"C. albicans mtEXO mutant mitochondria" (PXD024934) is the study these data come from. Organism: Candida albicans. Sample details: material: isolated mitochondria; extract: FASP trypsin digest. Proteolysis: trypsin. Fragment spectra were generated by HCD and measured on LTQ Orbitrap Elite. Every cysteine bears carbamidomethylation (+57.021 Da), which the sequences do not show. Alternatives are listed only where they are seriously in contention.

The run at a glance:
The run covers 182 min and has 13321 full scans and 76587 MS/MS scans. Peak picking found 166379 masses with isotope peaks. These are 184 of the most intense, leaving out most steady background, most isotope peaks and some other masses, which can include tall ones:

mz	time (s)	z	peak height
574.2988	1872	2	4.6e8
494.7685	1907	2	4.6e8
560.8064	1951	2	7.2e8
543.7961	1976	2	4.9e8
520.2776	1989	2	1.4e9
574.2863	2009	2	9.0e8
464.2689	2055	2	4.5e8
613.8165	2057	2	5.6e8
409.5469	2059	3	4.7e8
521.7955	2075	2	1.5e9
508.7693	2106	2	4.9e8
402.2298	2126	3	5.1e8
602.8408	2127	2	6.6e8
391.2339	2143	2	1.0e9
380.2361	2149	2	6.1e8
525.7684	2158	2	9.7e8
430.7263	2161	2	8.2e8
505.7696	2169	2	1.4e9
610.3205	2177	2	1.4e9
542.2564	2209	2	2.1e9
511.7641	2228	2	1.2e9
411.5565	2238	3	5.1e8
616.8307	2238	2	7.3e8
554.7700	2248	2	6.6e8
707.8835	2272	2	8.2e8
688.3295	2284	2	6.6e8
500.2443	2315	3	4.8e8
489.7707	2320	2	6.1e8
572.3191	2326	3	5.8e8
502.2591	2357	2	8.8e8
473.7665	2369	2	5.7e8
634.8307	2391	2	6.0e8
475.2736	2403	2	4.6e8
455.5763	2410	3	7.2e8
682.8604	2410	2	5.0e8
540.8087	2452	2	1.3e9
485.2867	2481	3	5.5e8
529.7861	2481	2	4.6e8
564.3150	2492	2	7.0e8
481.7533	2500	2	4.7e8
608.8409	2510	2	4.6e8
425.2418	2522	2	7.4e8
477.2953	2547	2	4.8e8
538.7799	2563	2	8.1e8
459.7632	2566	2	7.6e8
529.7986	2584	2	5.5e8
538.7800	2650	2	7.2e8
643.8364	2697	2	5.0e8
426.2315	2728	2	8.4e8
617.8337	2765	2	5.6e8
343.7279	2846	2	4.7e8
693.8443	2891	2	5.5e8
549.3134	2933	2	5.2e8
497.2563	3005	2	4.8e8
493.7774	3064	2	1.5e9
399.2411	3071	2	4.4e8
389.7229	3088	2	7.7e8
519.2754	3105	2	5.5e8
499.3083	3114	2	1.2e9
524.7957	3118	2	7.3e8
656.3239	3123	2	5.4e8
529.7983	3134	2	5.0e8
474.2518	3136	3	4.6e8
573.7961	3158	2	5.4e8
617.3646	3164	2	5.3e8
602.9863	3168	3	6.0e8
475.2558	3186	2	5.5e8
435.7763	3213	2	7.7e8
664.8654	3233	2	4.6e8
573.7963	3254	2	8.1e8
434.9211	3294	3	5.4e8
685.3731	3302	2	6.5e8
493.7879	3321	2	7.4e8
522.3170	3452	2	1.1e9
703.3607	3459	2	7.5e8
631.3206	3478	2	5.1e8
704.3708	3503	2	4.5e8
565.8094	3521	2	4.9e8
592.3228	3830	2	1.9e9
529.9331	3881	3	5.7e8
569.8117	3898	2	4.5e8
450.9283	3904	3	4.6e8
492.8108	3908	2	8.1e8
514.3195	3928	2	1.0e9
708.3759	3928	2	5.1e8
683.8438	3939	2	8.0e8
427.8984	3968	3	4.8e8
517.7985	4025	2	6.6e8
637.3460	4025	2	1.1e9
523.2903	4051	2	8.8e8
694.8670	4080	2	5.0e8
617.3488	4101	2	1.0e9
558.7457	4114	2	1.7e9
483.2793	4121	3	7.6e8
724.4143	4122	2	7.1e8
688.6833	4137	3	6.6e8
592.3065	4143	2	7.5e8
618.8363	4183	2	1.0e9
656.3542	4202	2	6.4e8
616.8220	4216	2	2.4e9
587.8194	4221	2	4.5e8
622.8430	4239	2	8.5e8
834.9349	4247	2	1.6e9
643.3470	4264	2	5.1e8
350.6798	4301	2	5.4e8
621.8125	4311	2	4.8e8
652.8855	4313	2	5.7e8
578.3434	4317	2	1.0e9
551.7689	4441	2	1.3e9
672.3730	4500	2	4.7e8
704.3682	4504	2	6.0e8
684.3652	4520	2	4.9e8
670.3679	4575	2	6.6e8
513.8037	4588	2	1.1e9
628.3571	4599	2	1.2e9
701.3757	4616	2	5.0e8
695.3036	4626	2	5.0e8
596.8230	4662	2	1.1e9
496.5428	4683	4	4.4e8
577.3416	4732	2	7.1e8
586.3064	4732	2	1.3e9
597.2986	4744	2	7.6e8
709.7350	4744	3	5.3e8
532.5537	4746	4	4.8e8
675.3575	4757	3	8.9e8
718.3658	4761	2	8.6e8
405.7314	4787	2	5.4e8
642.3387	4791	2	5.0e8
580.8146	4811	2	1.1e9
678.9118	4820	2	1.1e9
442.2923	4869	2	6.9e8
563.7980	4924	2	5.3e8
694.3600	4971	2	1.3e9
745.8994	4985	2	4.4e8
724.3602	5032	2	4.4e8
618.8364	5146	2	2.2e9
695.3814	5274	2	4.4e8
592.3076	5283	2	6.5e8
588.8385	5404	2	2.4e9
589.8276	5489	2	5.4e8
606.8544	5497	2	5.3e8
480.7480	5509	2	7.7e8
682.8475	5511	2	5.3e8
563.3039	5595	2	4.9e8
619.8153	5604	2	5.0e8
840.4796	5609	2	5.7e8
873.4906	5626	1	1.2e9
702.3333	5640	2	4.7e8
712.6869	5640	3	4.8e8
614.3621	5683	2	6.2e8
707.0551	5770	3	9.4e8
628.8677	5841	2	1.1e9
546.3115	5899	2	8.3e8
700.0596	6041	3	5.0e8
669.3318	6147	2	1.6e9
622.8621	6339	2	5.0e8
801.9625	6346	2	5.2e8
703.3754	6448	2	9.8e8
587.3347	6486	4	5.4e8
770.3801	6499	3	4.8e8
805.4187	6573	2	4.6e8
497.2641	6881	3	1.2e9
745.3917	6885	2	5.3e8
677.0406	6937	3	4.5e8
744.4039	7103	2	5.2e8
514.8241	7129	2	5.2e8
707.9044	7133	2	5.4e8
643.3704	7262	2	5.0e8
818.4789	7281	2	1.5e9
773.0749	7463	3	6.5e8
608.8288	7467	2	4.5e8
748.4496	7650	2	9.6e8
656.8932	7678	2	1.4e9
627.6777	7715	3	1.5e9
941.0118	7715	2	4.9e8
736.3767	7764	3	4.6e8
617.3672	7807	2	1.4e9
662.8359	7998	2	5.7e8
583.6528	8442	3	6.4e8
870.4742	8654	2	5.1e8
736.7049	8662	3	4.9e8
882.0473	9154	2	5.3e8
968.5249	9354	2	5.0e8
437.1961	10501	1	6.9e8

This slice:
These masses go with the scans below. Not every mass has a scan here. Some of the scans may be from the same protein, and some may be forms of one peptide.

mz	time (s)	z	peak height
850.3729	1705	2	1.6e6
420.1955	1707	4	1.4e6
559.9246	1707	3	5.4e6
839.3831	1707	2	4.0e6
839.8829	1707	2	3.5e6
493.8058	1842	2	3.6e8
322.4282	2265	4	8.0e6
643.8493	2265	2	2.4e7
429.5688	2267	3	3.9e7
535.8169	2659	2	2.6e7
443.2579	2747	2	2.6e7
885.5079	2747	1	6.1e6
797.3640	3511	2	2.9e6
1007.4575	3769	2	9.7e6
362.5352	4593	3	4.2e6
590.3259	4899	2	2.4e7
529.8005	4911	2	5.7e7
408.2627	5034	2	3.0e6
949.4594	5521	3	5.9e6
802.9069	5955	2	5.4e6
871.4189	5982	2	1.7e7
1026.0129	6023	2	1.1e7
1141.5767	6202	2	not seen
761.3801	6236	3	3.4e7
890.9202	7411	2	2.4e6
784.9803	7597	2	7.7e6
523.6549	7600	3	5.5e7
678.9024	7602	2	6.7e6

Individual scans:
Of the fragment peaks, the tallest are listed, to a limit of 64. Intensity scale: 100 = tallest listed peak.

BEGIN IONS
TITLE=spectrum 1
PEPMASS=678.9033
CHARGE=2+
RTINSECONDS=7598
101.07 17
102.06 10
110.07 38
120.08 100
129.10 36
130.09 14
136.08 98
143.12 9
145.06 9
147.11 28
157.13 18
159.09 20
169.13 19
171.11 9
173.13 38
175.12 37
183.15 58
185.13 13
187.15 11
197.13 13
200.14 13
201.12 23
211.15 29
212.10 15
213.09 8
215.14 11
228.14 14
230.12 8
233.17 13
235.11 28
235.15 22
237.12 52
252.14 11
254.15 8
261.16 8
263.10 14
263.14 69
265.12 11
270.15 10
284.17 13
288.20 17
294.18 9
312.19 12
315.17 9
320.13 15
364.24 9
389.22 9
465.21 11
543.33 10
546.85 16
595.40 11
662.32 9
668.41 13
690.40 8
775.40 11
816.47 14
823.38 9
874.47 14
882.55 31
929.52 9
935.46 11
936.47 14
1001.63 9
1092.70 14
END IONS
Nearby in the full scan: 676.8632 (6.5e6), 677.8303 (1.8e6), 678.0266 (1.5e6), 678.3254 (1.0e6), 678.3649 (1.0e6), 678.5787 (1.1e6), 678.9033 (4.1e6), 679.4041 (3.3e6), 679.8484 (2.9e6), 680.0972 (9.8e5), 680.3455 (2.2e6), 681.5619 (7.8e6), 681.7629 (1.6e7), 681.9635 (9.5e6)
Fragment matches: 147.11 [y1]; 284.17 [y2]; 668.41 [y6]; 882.55 [y8]; 546.85 [y10^2]; 265.12 [b2]; 129.10 [y1-H2O]; 130.09 [y1-NH3]; 237.12 [a2]; 294.18 [internal PIT-H2O]; 312.19 [internal PIT]; 364.24 [internal ILH]; 110.07 [immonium H]; 136.08 [immonium Y]
Candidates, best first:
#1 TYPITIASILHK - moderate, 70%

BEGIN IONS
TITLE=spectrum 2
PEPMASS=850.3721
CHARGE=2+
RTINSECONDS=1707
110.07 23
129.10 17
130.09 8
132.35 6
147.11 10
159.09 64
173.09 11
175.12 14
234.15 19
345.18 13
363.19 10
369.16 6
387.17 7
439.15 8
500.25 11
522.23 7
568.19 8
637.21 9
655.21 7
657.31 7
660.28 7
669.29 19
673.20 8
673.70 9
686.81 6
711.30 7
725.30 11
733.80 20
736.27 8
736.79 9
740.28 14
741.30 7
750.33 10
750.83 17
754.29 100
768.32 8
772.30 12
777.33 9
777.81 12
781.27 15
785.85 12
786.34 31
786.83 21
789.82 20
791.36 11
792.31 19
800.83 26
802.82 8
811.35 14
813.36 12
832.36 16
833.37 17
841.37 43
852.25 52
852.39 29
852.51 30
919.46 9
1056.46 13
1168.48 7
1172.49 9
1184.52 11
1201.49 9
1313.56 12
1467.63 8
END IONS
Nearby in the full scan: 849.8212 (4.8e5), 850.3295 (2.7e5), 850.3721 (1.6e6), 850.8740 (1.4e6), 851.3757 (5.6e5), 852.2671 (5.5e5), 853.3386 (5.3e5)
Fragment matches: 147.11 [y1]; 234.15 [y2]; 363.19 [y3]; 500.25 [y4]; 791.36 [y6]; 919.46 [y7]; 1056.46 [y8]; 1184.52 [y9]; 1313.56 [y10]; 750.33 [y11^2]; 785.85 [y12^2]; 387.17 [b3]; 781.27 [b6]; 669.29 [b10^2]; 733.80 [b11^2]; 129.10 [y1-H2O]; 130.09 [y1-NH3]; 345.18 [y3-H2O]; 777.33 [y12-NH3^2]; 369.16 [b3-H2O]; 660.28 [b10-H2O^2]; 725.30 [b11-NH3^2]; 768.32 [b12-H2O^2]; 173.09 [a2]; 841.37 [precursor-H2O^2]; 522.23 [internal QD(+21.98)KQ]; 110.07 [immonium H]; 159.09 [immonium W]; 750.83 [y11^2+i]
Candidates, best first:
#1 EAWEQDKQYHESK with a sodium ion in place of a proton (+21.982 Da) (unlocalised) - strong, 90%

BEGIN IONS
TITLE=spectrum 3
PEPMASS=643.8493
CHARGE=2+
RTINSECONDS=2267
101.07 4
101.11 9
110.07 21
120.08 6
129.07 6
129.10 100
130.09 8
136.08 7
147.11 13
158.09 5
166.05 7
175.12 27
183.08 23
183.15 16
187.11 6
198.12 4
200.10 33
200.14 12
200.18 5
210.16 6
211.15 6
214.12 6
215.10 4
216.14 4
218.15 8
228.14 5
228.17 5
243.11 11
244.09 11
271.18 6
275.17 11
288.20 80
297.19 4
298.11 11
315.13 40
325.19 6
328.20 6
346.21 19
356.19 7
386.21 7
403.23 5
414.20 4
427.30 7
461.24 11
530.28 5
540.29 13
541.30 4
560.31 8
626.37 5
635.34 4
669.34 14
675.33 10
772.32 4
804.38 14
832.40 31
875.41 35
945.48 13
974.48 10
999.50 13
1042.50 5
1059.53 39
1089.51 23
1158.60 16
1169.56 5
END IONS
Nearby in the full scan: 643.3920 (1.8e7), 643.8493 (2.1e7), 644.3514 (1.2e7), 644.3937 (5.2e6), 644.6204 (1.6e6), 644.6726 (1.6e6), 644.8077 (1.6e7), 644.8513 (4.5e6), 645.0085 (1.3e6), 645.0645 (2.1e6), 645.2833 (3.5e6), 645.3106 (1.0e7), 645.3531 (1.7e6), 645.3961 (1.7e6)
Fragment matches: 175.12 [y1]; 288.20 [y2]; 403.23 [y3]; 540.29 [y4]; 669.34 [y5]; 832.40 [y6]; 945.48 [y7]; 1059.53 [y8]; 1158.60 [y9]; 228.17 [b2]; 999.50 [b8]; 158.09 [y1-NH3]; 271.18 [y2-NH3]; 386.21 [y3-NH3]; 1042.50 [y8-NH3]; 210.16 [b2-H2O]; 211.15 [b2-NH3]; 325.19 [b3-NH3]; 101.11 [a1]; 200.18 [a2]; 635.34 [precursor-NH3^2]; 110.07 [immonium H]; 136.08 [immonium Y]
Candidates, best first:
#1 KVNLYEHDLR - very strong, 99%

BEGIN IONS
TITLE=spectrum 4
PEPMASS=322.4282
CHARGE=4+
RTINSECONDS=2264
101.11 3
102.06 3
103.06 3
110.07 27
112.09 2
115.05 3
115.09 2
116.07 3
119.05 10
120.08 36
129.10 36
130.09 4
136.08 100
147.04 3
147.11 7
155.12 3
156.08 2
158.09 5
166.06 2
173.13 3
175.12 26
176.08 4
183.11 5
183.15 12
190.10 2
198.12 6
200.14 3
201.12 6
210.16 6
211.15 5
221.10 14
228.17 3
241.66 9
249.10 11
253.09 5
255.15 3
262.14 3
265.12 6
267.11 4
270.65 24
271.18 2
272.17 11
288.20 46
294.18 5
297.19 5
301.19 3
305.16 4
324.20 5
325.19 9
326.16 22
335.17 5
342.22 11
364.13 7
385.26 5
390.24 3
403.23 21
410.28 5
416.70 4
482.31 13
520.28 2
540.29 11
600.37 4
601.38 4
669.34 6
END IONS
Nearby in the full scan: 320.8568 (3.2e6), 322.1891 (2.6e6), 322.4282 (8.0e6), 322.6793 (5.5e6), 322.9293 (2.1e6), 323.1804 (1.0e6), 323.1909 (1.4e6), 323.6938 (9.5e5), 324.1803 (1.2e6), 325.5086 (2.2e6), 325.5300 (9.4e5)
Same neutral mass as scan 3, in a different charge state and at about the same time. Recurring here: scan 3's b2, y1, y2, y3, y4 and y5.
Fragment matches: 175.12 [y1]; 288.20 [y2]; 403.23 [y3]; 540.29 [y4]; 270.65 [y4^2]; 669.34 [y5]; 335.17 [y5^2]; 416.70 [y6^2]; 228.17 [b2]; 342.22 [b3]; 158.09 [y1-NH3]; 271.18 [y2-NH3]; 262.14 [y4-NH3^2]; 326.16 [y5-H2O^2]; 210.16 [b2-H2O]; 211.15 [b2-NH3]; 324.20 [b3-H2O]; 325.19 [b3-NH3]; 101.11 [a1]; 249.10 [internal EH-H2O]; 253.09 [internal HD]; 267.11 [internal EH]; 102.06 [immonium E]; 110.07 [immonium H]; 112.09 [immonium R-NH3]; 136.08 [immonium Y]
Candidates, best first:
#1 KVNLYEHDLR - very strong, 99%

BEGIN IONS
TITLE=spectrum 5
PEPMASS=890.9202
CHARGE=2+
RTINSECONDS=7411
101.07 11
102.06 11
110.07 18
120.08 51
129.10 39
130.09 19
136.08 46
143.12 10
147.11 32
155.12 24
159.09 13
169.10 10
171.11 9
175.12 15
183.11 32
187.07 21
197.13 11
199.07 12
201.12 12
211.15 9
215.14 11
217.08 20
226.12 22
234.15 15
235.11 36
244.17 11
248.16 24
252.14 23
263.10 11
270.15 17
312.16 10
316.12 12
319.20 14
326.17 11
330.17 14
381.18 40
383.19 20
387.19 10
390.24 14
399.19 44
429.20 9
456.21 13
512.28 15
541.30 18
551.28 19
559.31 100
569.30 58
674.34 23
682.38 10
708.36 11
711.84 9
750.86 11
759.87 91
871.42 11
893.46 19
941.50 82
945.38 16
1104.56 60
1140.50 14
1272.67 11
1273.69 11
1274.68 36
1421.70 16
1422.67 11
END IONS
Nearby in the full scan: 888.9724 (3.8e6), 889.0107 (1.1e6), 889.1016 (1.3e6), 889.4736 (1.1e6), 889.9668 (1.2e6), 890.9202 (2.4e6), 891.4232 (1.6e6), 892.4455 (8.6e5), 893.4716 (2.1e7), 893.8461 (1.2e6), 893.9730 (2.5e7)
Fragment matches: 147.11 [y1]; 248.16 [y2]; 319.20 [y3]; 390.24 [y4]; 759.87 [y14^2]; 263.10 [b2]; 129.10 [y1-H2O]; 130.09 [y1-NH3]; 750.86 [y14-H2O^2]; 235.11 [a2]; 102.06 [immonium E]; 120.08 [immonium F]
Candidates, best first:
#1 DFPPMNDEFNLAAATK - strong, 90%

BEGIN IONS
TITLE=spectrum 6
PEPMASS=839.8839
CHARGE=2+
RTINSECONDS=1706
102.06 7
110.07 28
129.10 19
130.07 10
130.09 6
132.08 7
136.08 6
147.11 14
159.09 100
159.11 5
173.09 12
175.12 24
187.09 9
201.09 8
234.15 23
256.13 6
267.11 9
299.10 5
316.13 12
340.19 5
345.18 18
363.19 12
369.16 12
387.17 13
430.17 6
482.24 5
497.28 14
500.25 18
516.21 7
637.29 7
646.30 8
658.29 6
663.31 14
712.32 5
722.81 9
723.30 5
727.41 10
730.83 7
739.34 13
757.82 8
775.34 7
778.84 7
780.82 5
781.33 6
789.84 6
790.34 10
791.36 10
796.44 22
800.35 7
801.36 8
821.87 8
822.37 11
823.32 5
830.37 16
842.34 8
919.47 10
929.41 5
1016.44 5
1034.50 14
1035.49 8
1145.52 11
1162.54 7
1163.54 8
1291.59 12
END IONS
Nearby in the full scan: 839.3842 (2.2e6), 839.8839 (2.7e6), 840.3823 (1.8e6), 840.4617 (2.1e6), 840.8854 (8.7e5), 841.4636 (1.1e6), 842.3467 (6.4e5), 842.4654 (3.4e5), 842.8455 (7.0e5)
Fragment matches: 147.11 [y1]; 234.15 [y2]; 363.19 [y3]; 500.25 [y4]; 663.31 [y5]; 919.47 [y7]; 1034.50 [y8]; 1162.54 [y9]; 1291.59 [y10]; 646.30 [y10^2]; 739.34 [y11^2]; 201.09 [b2]; 387.17 [b3]; 516.21 [b4]; 658.29 [b10^2]; 722.81 [b11^2]; 129.10 [y1-H2O]; 130.09 [y1-NH3]; 345.18 [y3-H2O]; 482.24 [y4-H2O]; 1145.52 [y9-NH3]; 637.29 [y10-H2O^2]; 730.83 [y11-NH3^2]; 369.16 [b3-H2O]; 757.82 [b12-NH3^2]; 102.06 [a1]; 173.09 [a2]; 830.37 [precursor-H2O^2]; 267.11 [internal HE]; 316.13 [internal WE]; 430.17 [internal YHE]; 110.07 [immonium H]; 136.08 [immonium Y]; 159.09 [immonium W]; 1163.54 [y9+i]
Candidates, best first:
#1 EAWEQDKQYHESK via the M+1 peak - very strong, 99%

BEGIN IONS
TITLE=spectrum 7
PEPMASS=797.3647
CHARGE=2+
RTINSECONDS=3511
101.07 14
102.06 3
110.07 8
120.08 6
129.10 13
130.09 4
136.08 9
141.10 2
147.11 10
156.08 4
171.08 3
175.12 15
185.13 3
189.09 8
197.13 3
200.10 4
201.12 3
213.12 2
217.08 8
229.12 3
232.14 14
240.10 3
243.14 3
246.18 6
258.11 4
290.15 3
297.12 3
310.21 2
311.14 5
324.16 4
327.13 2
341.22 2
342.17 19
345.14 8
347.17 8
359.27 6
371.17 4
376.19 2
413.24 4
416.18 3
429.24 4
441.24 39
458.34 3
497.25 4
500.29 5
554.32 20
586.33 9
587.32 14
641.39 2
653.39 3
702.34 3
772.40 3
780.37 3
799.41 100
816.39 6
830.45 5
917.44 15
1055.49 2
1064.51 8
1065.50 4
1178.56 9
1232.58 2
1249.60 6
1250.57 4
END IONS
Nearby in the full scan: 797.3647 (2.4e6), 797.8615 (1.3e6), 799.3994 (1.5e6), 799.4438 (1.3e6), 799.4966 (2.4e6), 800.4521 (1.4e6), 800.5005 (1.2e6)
Fragment matches: 175.12 [y1]; 290.15 [y2]; 500.29 [y4]; 587.32 [y5]; 702.34 [y6]; 816.39 [y7]; 917.44 [y8]; 1064.51 [y9]; 1178.56 [y10]; 1249.60 [y11]; 217.08 [b2]; 345.14 [b3]; 416.18 [b4]; 1232.58 [y11-NH3]; 327.13 [b3-H2O]; 189.09 [a2]; 101.07 [immonium Q]; 102.06 [immonium E]; 120.08 [immonium F]
Candidates, best first:
#1 SEQANFTNDSPIDR - very strong, 99%

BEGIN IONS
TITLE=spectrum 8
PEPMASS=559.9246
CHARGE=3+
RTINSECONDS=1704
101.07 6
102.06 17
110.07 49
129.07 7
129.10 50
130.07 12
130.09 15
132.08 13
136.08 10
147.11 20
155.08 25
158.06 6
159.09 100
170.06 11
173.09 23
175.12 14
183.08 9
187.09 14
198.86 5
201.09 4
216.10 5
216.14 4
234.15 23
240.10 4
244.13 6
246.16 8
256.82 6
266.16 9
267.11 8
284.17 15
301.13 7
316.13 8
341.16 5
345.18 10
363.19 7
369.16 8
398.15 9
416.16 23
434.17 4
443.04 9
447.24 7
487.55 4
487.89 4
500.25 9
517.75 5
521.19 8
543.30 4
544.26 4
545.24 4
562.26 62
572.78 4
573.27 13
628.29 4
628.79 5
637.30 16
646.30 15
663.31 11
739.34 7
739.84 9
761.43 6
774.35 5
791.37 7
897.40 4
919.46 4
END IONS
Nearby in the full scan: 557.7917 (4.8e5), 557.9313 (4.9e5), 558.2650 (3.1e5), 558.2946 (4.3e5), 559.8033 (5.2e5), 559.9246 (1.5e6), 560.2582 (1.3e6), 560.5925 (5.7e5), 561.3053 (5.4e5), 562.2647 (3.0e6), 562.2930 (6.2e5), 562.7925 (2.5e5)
Compared with scan 2, this peptide measures about 21.98 Da lighter. Shared peaks include that scan's y1, y2, y3, y4, y6 and y7. Shifted by that mass, divided by the ion's charge: scan 2's y11^2 to 739.34.
Fragment matches: 147.11 [y1]; 234.15 [y2]; 363.19 [y3]; 500.25 [y4]; 663.31 [y5]; 791.37 [y6]; 919.46 [y7]; 517.75 [y8^2]; 646.30 [y10^2]; 739.34 [y11^2]; 201.09 [b2]; 129.10 [y1-H2O]; 130.09 [y1-NH3]; 216.14 [y2-H2O]; 345.18 [y3-H2O]; 774.35 [y6-NH3]; 572.78 [y9-H2O^2]; 573.27 [y9-NH3^2]; 637.30 [y10-H2O^2]; 183.08 [b2-H2O]; 369.16 [b3-H2O]; 102.06 [a1]; 173.09 [a2]; 244.13 [internal DK]; 267.11 [internal HE]; 301.13 [internal YH]; 316.13 [internal WE]; 101.07 [immonium Q]; 110.07 [immonium H]; 136.08 [immonium Y]; 159.09 [immonium W]; 739.84 [y11^2+i]
Candidates, best first:
#1 EAWEQDKQYHESK - very strong, 99%

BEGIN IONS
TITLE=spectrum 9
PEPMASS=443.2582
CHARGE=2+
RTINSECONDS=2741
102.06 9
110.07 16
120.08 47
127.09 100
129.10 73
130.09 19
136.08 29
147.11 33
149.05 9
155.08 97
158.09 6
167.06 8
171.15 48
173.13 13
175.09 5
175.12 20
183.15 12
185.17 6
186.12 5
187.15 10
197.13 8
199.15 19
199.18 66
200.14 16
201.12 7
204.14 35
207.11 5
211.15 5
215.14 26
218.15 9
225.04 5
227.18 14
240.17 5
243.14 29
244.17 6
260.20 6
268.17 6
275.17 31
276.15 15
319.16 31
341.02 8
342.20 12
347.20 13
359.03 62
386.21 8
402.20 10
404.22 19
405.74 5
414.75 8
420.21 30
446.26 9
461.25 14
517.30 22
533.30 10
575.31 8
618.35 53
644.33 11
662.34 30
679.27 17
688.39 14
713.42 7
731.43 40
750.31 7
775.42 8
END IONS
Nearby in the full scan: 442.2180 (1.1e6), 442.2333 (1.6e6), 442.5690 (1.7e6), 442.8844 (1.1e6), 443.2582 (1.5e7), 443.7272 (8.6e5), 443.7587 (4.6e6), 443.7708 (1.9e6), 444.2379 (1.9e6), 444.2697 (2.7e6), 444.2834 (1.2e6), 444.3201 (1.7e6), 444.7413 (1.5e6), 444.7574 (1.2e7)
Fragment matches: 147.11 [y1]; 218.15 [y2]; 275.17 [y3]; 404.22 [y4]; 517.30 [y5]; 618.35 [y6]; 731.43 [y7]; 414.75 [y8^2]; 155.08 [b2]; 268.17 [b3]; 129.10 [y1-H2O]; 130.09 [y1-NH3]; 200.14 [y2-H2O]; 201.12 [y2-NH3]; 386.21 [y4-H2O]; 713.42 [y7-H2O]; 405.74 [y8-H2O^2]; 127.09 [a2]; 240.17 [a3]; 102.06 [immonium E]
Candidates, best first:
#1 GPLTLEGAK - very strong, 99%
Looks chimeric with: VVIEVAKE [z=2] - 199.15 [b2]; 347.20 [y3]; 446.26 [y4]; 575.31 [y5]; 688.39 [y6]

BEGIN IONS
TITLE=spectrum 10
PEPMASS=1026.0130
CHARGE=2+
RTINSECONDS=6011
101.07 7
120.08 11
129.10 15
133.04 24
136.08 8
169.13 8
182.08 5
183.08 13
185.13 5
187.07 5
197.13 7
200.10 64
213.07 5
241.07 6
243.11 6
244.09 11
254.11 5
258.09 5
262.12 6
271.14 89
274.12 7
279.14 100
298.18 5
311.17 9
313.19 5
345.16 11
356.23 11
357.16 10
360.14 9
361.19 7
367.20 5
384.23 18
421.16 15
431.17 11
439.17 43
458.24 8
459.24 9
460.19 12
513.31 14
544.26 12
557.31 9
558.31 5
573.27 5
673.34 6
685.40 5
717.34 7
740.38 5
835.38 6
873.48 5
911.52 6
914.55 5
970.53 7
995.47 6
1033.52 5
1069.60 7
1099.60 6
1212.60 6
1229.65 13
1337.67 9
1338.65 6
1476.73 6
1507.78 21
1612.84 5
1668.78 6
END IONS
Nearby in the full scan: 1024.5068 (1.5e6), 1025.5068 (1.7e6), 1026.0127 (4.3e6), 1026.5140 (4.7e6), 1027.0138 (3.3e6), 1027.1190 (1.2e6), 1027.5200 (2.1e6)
Fragment matches: 182.08 [y1]; 279.14 [y2]; 439.17 [y3]; 995.47 [y8]; 1507.78 [y13]; 200.10 [b2]; 271.14 [b3]; 384.23 [b4]; 544.26 [b5]; 740.38 [b7]; 1612.84 [b15]; 421.16 [y3-H2O]; 183.08 [b2-NH3]; 254.11 [b3-NH3]; 367.20 [b4-NH3]; 356.23 [a4]; 169.13 [internal PV-CO]; 185.13 [internal AL]; 197.13 [internal PV]; 258.09 [internal CP]; 262.12 [internal NF]; 274.12 [internal LC]; 298.18 [internal PVT]; 311.17 [internal PVN]; 313.19 [internal QAL]; 345.16 [internal ALC]; 357.16 [internal CPV]; 361.19 [internal VNF]; 458.24 [internal PVNF]; 513.31 [internal PVTSK]; 557.31 [internal PVNFV]; 717.34 [internal PVNFVC]; 101.07 [immonium Q]; 120.08 [immonium F]; 133.04 [immonium C(cam)]; 136.08 [immonium Y]
Candidates, best first:
#1 AQALCPVTSKPVNFVCPY - very strong, 99%

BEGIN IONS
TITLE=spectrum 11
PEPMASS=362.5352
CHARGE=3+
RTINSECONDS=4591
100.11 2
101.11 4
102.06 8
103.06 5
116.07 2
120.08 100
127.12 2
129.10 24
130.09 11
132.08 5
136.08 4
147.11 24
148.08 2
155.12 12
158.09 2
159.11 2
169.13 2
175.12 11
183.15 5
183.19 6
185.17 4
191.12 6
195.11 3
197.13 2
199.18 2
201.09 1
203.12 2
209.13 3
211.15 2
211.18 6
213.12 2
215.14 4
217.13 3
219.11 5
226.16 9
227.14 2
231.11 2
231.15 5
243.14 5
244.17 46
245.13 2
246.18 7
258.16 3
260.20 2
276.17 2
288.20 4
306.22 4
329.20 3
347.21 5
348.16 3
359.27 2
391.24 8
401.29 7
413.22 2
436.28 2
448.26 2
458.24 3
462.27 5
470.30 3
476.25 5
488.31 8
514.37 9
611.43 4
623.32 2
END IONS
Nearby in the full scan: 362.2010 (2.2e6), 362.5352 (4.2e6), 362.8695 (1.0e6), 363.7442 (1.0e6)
Fragment matches: 147.11 [y1]; 244.17 [y2]; 391.24 [y3]; 462.27 [y4]; 276.17 [b2]; 347.21 [b3]; 476.25 [b4]; 623.32 [b5]; 129.10 [y1-H2O]; 130.09 [y1-NH3]; 226.16 [y2-H2O]; 227.14 [y2-NH3]; 258.16 [b2-H2O]; 329.20 [b3-H2O]; 458.24 [b4-H2O]; 101.11 [a1]; 448.26 [a4]; 191.12 [internal FA-CO]; 201.09 [internal AE]; 217.13 [internal FP-CO]; 219.11 [internal FA]; 245.13 [internal FP]; 348.16 [internal FAE]; 102.06 [immonium E]; 120.08 [immonium F]
Candidates, best first:
#1 KFAEFAFPK via the M+1 peak - very strong, 99%

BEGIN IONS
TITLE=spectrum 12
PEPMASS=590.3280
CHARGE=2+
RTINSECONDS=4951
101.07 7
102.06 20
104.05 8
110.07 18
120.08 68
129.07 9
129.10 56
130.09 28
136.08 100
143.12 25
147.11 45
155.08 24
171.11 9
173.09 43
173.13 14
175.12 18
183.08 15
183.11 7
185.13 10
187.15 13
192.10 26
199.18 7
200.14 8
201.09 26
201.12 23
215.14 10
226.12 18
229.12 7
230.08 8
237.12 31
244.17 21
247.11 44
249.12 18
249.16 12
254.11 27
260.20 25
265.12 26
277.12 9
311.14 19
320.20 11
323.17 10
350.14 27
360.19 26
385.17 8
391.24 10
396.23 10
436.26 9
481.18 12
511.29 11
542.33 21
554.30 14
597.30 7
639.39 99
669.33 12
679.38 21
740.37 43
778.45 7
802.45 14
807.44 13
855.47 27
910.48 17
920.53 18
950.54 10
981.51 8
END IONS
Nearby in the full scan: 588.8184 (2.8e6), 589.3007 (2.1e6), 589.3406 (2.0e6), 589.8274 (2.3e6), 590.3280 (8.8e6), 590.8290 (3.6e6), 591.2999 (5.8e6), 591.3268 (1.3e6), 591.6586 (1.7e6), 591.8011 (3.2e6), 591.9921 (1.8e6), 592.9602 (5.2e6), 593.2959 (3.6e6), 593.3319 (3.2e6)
Fragment matches: 147.11 [y1]; 542.33 [y5]; 639.39 [y6]; 320.20 [y6^2]; 802.45 [y7]; 265.12 [b2]; 129.10 [y1-H2O]; 130.09 [y1-NH3]; 247.11 [b2-H2O]; 360.19 [b3-H2O]; 237.12 [a2]; 323.17 [internal PPQ]; 396.23 [internal PQLG]; 436.26 [internal PPQL]; 101.07 [immonium Q]; 136.08 [immonium Y]
Candidates, best first:
#1 YTLYPPQLGK - very strong, 98%
Looks chimeric with: EAAGIADYMIK [z=2] - 201.09 [b2]; 260.20 [y2]; 391.24 [y3]; 554.30 [y4]; 669.33 [y5]; 740.37 [y6]; 910.48 [y8]; 981.51 [y9]

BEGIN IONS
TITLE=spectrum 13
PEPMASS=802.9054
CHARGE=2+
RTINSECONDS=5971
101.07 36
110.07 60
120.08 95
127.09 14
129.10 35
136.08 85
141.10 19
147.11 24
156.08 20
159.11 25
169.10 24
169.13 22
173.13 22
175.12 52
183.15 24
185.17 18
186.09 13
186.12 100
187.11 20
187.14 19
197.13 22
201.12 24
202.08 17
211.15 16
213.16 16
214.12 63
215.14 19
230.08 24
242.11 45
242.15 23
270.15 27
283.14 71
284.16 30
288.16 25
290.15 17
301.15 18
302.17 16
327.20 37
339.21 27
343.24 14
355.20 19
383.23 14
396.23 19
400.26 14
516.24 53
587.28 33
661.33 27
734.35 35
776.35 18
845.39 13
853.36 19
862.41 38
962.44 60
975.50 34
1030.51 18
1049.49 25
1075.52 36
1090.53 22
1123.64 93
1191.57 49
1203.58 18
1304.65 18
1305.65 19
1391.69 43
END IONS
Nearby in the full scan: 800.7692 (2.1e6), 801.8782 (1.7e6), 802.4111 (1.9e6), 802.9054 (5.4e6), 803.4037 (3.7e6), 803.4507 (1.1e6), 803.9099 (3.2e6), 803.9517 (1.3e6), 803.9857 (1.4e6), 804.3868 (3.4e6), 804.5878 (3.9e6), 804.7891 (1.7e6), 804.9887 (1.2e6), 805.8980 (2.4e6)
Fragment matches: 175.12 [y1]; 290.15 [y2]; 516.24 [y4]; 587.28 [y5]; 734.35 [y6]; 862.41 [y7]; 975.50 [y8]; 1090.53 [y9]; 1191.57 [y10]; 1304.65 [y11]; 1391.69 [y12]; 214.12 [b2]; 301.15 [b3]; 845.39 [y7-NH3]; 283.14 [b3-H2O]; 396.23 [b4-H2O]; 186.12 [a2]; 284.16 [internal SIT-H2O]; 302.17 [internal SIT]; 101.07 [immonium Q]; 120.08 [immonium F]; 1305.65 [y11+i]
Candidates, best first:
#1 NVSITDIQFAPEDR - very strong, 99%

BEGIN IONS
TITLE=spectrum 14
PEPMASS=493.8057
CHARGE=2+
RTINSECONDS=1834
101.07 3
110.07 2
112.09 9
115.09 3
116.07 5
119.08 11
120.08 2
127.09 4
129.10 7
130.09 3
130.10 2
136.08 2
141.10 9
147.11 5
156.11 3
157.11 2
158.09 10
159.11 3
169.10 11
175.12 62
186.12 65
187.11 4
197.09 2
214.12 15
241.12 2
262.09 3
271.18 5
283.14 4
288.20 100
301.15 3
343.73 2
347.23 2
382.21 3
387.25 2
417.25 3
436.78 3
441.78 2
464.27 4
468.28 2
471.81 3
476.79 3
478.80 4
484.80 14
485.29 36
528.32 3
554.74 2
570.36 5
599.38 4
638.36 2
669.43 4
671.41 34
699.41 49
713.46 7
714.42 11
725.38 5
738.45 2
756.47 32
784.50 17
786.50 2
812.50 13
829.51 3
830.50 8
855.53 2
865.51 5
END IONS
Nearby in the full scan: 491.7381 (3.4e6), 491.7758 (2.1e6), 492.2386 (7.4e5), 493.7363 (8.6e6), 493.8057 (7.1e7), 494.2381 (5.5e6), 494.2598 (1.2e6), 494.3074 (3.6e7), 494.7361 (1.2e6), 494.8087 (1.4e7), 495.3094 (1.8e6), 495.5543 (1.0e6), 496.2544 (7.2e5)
Fragment matches: -
Candidates, best first: unknown

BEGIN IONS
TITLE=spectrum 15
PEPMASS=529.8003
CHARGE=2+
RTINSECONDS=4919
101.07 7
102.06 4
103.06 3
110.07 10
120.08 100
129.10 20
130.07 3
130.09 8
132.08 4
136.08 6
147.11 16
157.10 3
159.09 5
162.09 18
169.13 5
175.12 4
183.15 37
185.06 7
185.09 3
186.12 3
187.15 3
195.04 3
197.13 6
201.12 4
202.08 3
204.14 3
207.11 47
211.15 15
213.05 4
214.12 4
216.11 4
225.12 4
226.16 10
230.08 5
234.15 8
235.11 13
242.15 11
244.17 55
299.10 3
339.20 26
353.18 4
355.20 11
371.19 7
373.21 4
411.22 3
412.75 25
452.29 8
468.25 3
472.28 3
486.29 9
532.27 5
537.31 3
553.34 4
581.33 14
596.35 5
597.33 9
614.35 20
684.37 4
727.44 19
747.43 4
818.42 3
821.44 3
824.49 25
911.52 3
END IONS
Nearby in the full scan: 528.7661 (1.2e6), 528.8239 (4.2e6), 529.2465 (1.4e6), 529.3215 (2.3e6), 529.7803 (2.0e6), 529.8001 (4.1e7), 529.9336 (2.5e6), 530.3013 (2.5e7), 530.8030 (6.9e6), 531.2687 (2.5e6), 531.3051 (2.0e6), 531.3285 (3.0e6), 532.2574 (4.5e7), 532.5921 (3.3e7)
Fragment matches: 147.11 [y1]; 244.17 [y2]; 373.21 [y3]; 486.29 [y4]; 614.35 [y5]; 727.44 [y6]; 824.49 [y7]; 412.75 [y7^2]; 911.52 [y8]; 235.11 [b2]; 129.10 [y1-H2O]; 130.09 [y1-NH3]; 226.16 [y2-H2O]; 355.20 [y3-H2O]; 596.35 [y5-H2O]; 597.33 [y5-NH3]; 207.11 [a2]; 157.10 [internal SP-CO]; 183.15 [internal PL-CO]; 185.09 [internal SP]; 211.15 [internal PL]; 242.15 [internal LQ]; 339.20 [internal PLQ]; 353.18 [internal QLE-H2O]; 371.19 [internal QLE]; 452.29 [internal PLQL]; 468.25 [internal QLEP]; 581.33 [internal PLQLE]; 101.07 [immonium Q]; 102.06 [immonium E]; 120.08 [immonium F]
Candidates, best first:
#1 FSPLQLEPK - very strong, 99%

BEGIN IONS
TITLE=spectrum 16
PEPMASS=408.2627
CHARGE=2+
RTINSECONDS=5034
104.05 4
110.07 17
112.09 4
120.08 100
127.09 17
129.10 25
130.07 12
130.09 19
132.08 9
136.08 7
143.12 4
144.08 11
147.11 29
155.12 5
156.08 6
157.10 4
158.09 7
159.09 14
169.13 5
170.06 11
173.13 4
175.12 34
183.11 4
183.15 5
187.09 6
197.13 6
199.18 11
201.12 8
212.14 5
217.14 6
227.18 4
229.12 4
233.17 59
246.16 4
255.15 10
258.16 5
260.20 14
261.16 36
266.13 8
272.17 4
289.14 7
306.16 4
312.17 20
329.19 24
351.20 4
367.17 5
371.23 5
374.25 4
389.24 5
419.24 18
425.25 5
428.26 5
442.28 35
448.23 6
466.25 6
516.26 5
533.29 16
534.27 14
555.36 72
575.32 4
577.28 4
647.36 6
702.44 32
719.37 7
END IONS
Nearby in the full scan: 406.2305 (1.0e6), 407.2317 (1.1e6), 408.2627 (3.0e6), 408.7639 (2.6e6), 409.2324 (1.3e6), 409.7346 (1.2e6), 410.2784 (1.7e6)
Fragment matches: 175.12 [y1]; 272.17 [y2]; 329.19 [y3]; 442.28 [y4]; 555.36 [y5]; 702.44 [y6]; 261.16 [b2]; 374.25 [b3]; 158.09 [y1-NH3]; 255.15 [y2-NH3]; 312.17 [y3-NH3]; 425.25 [y4-NH3]; 233.17 [a2]; 199.18 [internal LI-CO]; 227.18 [internal LI]; 112.09 [immonium R-NH3]; 120.08 [immonium F]
Candidates, best first:
#1 IFLIGPR - strong, 95%
Looks chimeric with: HQTVLLDIMR [z=3] - 266.13 [b2]; 306.16 [y2]; 367.17 [b3]; 419.24 [y3]; 466.25 [b4]; 534.27 [y4]; 647.36 [y5]

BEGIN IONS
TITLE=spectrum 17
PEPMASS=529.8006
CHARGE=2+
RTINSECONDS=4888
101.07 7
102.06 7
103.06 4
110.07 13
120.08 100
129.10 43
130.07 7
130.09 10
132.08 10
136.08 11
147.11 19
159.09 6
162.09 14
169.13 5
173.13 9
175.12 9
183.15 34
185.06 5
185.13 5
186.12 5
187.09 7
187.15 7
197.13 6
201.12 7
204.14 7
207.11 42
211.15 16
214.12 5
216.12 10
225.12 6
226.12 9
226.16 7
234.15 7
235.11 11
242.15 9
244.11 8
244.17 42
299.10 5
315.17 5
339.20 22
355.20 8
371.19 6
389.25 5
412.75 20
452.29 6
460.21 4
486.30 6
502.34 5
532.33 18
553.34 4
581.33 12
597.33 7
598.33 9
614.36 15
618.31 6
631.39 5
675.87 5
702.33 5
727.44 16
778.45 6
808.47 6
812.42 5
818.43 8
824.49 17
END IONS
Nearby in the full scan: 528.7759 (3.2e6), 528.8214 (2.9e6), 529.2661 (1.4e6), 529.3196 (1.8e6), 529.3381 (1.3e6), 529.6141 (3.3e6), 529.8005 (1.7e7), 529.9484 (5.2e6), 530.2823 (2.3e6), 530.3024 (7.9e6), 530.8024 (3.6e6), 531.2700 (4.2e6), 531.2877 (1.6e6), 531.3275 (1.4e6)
The same precursor as scan 15. The peaks in common include that scan's b2, y1, y2, y4, y5, y6, y7 and y7^2.
Fragment matches: 147.11 [y1]; 244.17 [y2]; 486.30 [y4]; 614.36 [y5]; 727.44 [y6]; 824.49 [y7]; 412.75 [y7^2]; 235.11 [b2]; 129.10 [y1-H2O]; 130.09 [y1-NH3]; 226.16 [y2-H2O]; 355.20 [y3-H2O]; 597.33 [y5-NH3]; 207.11 [a2]; 183.15 [internal PL-CO]; 211.15 [internal PL]; 242.15 [internal LQ]; 339.20 [internal PLQ]; 371.19 [internal QLE]; 452.29 [internal PLQL]; 581.33 [internal PLQLE]; 101.07 [immonium Q]; 102.06 [immonium E]; 120.08 [immonium F]
Candidates, best first:
#1 FSPLQLEPK - very strong, 99%

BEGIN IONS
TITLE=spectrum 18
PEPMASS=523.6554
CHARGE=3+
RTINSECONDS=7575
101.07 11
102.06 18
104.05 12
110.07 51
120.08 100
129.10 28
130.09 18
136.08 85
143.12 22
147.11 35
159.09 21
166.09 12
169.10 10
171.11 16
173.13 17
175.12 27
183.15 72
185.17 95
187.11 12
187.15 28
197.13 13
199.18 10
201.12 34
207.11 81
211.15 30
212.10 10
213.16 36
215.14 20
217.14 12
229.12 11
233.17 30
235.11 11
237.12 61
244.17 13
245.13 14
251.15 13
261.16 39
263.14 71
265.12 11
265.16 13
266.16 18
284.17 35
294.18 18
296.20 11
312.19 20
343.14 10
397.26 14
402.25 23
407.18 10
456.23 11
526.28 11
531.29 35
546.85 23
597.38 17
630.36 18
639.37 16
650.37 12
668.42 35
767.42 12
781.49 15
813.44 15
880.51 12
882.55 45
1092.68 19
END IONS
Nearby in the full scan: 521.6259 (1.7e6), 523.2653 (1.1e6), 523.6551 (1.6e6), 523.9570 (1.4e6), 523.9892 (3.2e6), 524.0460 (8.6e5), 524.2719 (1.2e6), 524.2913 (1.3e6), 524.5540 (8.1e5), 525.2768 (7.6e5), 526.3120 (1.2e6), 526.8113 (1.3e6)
Fragment matches: 147.11 [y1]; 284.17 [y2]; 397.26 [y3]; 597.38 [y5]; 668.42 [y6]; 781.49 [y7]; 882.55 [y8]; 1092.68 [y10]; 546.85 [y10^2]; 213.16 [b2]; 129.10 [y1-H2O]; 130.09 [y1-NH3]; 266.16 [y2-H2O]; 296.20 [b3-H2O]; 185.17 [a2]; 294.18 [internal PIT-H2O]; 312.19 [internal PIT]; 110.07 [immonium H]; 136.08 [immonium Y]
Candidates, best first:
#1 VLTYPITIASILHK - very strong, 99%

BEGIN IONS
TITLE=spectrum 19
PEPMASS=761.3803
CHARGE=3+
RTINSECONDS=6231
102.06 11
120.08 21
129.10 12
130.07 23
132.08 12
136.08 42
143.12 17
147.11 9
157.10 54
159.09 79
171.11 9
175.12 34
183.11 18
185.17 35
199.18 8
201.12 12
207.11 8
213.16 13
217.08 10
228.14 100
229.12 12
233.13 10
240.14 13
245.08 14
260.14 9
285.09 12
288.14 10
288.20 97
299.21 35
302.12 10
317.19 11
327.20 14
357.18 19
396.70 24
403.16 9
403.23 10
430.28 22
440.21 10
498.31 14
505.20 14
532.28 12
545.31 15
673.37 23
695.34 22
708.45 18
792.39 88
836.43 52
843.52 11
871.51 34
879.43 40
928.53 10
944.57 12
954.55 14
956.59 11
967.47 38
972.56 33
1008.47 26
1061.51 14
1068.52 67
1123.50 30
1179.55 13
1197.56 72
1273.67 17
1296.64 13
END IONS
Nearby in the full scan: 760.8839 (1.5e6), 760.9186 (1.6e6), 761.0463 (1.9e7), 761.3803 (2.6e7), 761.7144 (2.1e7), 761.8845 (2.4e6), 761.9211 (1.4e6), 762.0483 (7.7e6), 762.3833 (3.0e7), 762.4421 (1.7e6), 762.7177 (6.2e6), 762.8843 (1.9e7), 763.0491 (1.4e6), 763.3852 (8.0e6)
Fragment matches: 175.12 [y1]; 288.20 [y2]; 403.23 [y3]; 532.28 [y4]; 695.34 [y5]; 792.39 [y6]; 396.70 [y6^2]; 879.43 [y7]; 440.21 [y7^2]; 1008.47 [y8]; 1123.50 [y9]; 213.16 [b2]; 498.31 [b4]; 708.45 [b6]; 871.51 [b7]; 972.56 [b8]; 1273.67 [b10]; 954.55 [b8-H2O]; 185.17 [a2]; 843.52 [a7]; 944.57 [a8]; 201.12 [internal DI-CO]; 217.08 [internal ES]; 229.12 [internal DI]; 245.08 [internal DE]; 260.14 [internal TW-CO]; 288.14 [internal TW]; 302.12 [internal WD]; 403.16 [internal TWD]; 505.20 [internal PYED]; 102.06 [immonium E]; 136.08 [immonium Y]; 159.09 [immonium W]
Candidates, best first:
#1 VIERPLYTWDESPYEDIR via the M+1 peak - very strong, 99%

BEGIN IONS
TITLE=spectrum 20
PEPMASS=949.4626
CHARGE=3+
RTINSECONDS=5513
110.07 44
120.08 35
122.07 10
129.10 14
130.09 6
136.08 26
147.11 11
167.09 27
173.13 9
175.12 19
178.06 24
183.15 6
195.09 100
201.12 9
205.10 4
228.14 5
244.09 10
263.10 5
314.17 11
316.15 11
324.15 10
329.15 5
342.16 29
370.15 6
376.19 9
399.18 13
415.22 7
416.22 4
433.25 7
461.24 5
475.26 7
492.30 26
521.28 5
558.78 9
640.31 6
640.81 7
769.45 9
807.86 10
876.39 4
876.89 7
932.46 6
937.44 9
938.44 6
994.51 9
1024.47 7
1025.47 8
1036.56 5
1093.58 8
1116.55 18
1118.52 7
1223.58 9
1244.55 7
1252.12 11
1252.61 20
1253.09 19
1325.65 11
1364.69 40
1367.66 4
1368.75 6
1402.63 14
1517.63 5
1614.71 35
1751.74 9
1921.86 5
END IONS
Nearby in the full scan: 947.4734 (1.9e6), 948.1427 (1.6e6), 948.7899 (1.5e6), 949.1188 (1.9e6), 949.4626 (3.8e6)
Fragment matches: 175.12 [y1]; 492.30 [y4]; 937.44 [y9]; 1024.47 [y10]; 1244.55 [y12]; 1402.63 [y14]; 1517.63 [y15]; 1614.71 [y16]; 807.86 [y16^2]; 1751.74 [y17]; 876.39 [y17^2]; 1921.86 [y19]; 1118.52 [y22^2]; 1223.58 [y24^2]; 1252.12 [y25^2]; 1325.65 [y26^2]; 195.09 [b2]; 342.16 [b3]; 399.18 [b4]; 994.51 [b10]; 1093.58 [b11]; 475.26 [y4-NH3]; 324.15 [b3-H2O]; 167.09 [a2]; 173.13 [internal TV-CO]; 201.12 [internal TV]; 205.10 [internal FG]; 228.14 [internal LN]; 244.09 [internal GGE]; 110.07 [immonium H]; 120.08 [immonium F]; 136.08 [immonium Y]; 876.89 [y17^2+i]; 1025.47 [y10+i]
Candidates, best first:
#1 GHFGPLNTVAVHPDGTGYSSGGEDGFIR via the M+2 peak - strong, 90%

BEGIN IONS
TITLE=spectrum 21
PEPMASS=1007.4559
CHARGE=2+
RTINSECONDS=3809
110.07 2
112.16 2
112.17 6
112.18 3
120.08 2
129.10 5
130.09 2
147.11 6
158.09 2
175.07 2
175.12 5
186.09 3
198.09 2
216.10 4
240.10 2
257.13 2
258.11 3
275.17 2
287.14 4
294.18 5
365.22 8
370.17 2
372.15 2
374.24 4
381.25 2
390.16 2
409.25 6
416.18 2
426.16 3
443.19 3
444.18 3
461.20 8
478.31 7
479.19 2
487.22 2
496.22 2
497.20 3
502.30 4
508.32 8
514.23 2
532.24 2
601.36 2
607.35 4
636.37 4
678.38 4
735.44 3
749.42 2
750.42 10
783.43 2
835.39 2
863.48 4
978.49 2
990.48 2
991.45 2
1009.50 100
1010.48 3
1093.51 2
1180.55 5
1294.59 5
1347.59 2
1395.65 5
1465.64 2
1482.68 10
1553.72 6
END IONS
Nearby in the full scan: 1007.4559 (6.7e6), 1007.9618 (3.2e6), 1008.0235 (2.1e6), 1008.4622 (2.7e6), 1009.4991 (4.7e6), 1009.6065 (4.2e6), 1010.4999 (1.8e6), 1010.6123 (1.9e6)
Fragment matches: 147.11 [y1]; 294.18 [y2]; 365.22 [y3]; 478.31 [y4]; 607.35 [y5]; 678.38 [y6]; 749.42 [y7]; 978.49 [y9]; 1093.51 [y10]; 1180.55 [y11]; 1294.59 [y12]; 1395.65 [y13]; 1482.68 [y14]; 1553.72 [y15]; 175.07 [b2]; 390.16 [b4]; 461.20 [b5]; 532.24 [b6]; 129.10 [y1-H2O]; 130.09 [y1-NH3]; 1465.64 [y14-NH3]; 258.11 [b3-H2O]; 372.15 [b4-H2O]; 443.19 [b5-H2O]; 444.18 [b5-NH3]; 514.23 [b6-H2O]; 257.13 [internal NAA]; 287.14 [internal TNA]; 120.08 [immonium F]
Candidates, best first:
#1 SSTNAASTNSDDNAAEIAFK - very strong, 99%

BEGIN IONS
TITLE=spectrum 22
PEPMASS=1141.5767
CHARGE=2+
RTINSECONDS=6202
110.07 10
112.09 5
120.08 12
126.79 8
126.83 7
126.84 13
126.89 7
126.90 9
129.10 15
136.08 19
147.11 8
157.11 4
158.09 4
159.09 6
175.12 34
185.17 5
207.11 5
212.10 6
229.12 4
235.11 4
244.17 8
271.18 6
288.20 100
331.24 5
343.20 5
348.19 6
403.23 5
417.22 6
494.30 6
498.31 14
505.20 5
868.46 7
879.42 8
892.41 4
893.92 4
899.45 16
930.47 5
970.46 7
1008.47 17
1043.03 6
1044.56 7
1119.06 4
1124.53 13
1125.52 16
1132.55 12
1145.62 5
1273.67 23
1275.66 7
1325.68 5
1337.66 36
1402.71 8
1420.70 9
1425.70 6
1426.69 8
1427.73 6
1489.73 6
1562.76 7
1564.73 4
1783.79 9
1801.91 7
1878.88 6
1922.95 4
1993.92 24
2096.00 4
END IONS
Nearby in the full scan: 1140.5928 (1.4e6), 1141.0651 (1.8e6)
Fragment matches: 175.12 [y1]; 288.20 [y2]; 403.23 [y3]; 879.42 [y7]; 1008.47 [y8]; 1783.79 [y14]; 892.41 [y14^2]; 970.46 [y15^2]; 498.31 [b4]; 1273.67 [b10]; 1402.71 [b11]; 1489.73 [b12]; 1878.88 [b15]; 1993.92 [b16]; 157.11 [y1-H2O]; 158.09 [y1-NH3]; 271.18 [y2-NH3]; 185.17 [a2]; 1132.55 [precursor-NH3^2]; 229.12 [internal DI]; 112.09 [immonium R-NH3]; 136.08 [immonium Y]; 159.09 [immonium W]
Candidates, best first:
#1 VIERPLYTWDESPYEDIR via the M+1 peak - strong, 90%

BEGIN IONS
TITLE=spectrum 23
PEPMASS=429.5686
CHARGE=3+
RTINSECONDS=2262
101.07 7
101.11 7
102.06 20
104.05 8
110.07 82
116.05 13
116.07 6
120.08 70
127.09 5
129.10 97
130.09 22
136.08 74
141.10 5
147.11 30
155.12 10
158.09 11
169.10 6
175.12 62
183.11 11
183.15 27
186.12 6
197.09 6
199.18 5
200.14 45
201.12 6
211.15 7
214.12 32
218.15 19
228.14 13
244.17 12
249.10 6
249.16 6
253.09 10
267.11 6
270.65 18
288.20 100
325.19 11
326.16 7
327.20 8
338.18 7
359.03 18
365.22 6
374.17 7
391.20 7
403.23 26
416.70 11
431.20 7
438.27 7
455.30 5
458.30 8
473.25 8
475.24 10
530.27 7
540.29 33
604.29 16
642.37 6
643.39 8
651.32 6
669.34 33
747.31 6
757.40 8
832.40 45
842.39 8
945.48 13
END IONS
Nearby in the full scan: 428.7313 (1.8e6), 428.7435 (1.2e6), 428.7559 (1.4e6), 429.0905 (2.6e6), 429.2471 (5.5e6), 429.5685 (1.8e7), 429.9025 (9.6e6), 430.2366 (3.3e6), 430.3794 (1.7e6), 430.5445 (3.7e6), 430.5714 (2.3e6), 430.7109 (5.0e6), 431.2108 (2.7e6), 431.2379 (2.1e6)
Same neutral mass as scan 3, in a different charge state and at about the same time. Shared peaks include scan 3's y1, y2, y3, y4, y5, y6 and y7.
Fragment matches: 175.12 [y1]; 288.20 [y2]; 403.23 [y3]; 540.29 [y4]; 270.65 [y4^2]; 669.34 [y5]; 832.40 [y6]; 416.70 [y6^2]; 945.48 [y7]; 473.25 [y7^2]; 530.27 [y8^2]; 455.30 [b4]; 158.09 [y1-NH3]; 651.32 [y5-H2O]; 326.16 [y5-H2O^2]; 211.15 [b2-NH3]; 325.19 [b3-NH3]; 438.27 [b4-NH3]; 101.11 [a1]; 186.12 [internal VN-CO]; 200.14 [internal NL-CO]; 214.12 [internal VN]; 228.14 [internal NL]; 249.10 [internal EH-H2O]; 253.09 [internal HD]; 267.11 [internal EH]; 327.20 [internal VNL]; 391.20 [internal NLY]; 102.06 [immonium E]; 110.07 [immonium H]; 136.08 [immonium Y]
Candidates, best first:
#1 KVNLYEHDLR - very strong, 99%

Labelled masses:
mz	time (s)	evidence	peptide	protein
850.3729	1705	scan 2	EAWEQDKQYHESK and a sodium ion in place of a proton (+21.982 Da), position not fixed by the fragments	MSS51
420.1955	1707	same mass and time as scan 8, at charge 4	EAWEQDKQYHESK	MSS51
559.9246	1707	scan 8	EAWEQDKQYHESK	MSS51
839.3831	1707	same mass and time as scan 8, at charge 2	EAWEQDKQYHESK	MSS51
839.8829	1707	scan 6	EAWEQDKQYHESK via the M+1 peak	MSS51
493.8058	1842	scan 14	unlabelled	-
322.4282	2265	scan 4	KVNLYEHDLR	MSS51
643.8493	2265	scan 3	KVNLYEHDLR	MSS51
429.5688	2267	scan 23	KVNLYEHDLR	MSS51
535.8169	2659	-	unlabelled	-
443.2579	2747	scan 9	GPLTLEGAK	MSS51
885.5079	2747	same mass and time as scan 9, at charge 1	GPLTLEGAK	MSS51
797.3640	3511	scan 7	SEQANFTNDSPIDR	MYO1
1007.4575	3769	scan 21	SSTNAASTNSDDNAAEIAFK	MSS51
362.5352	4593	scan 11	KFAEFAFPK via the M+1 peak	MSS51
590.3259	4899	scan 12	YTLYPPQLGK	MSS51
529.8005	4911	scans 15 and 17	FSPLQLEPK	MSS51
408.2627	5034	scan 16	IFLIGPR	MSS51
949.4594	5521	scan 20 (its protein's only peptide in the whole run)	GHFGPLNTVAVHPDGTGYSSGGEDGFIR via the M+2 peak	TIF34 (rests on one peptide)
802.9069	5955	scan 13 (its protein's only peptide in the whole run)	NVSITDIQFAPEDR	TIF34 (rests on one peptide)
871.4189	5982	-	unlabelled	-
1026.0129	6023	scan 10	AQALCPVTSKPVNFVCPY	MSS51
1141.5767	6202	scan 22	VIERPLYTWDESPYEDIR via the M+1 peak	MSS51
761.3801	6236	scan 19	VIERPLYTWDESPYEDIR via the M+1 peak	MSS51
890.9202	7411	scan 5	DFPPMNDEFNLAAATK	MSS51
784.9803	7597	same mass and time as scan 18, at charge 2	VLTYPITIASILHK	MSS51
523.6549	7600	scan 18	VLTYPITIASILHK	MSS51
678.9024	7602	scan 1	TYPITIASILHK (uncertain)	MSS51, if the peptide is right

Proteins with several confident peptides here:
- Scans 2, 3, 4, 5, 6, 8, 9, 10, 11, 12, 15, 16, 17, 18, 19, 21, 22 and 23: 12 peptides of Mss51p (MSS51, A0A1D8PU44). These scans cover residues 39-56, 64-81, 91-103, 110-119, 123-131, 152-199, 206-235 and 241-247 of its 435 residues. Scan 1 may belong here too.
- Scans 13 and 20: 2 peptides of Eukaryotic translation initiation factor 3 subunit I (TIF34, Q5AI86). These scans cover residues 200-213 and 296-323 of its 350 residues.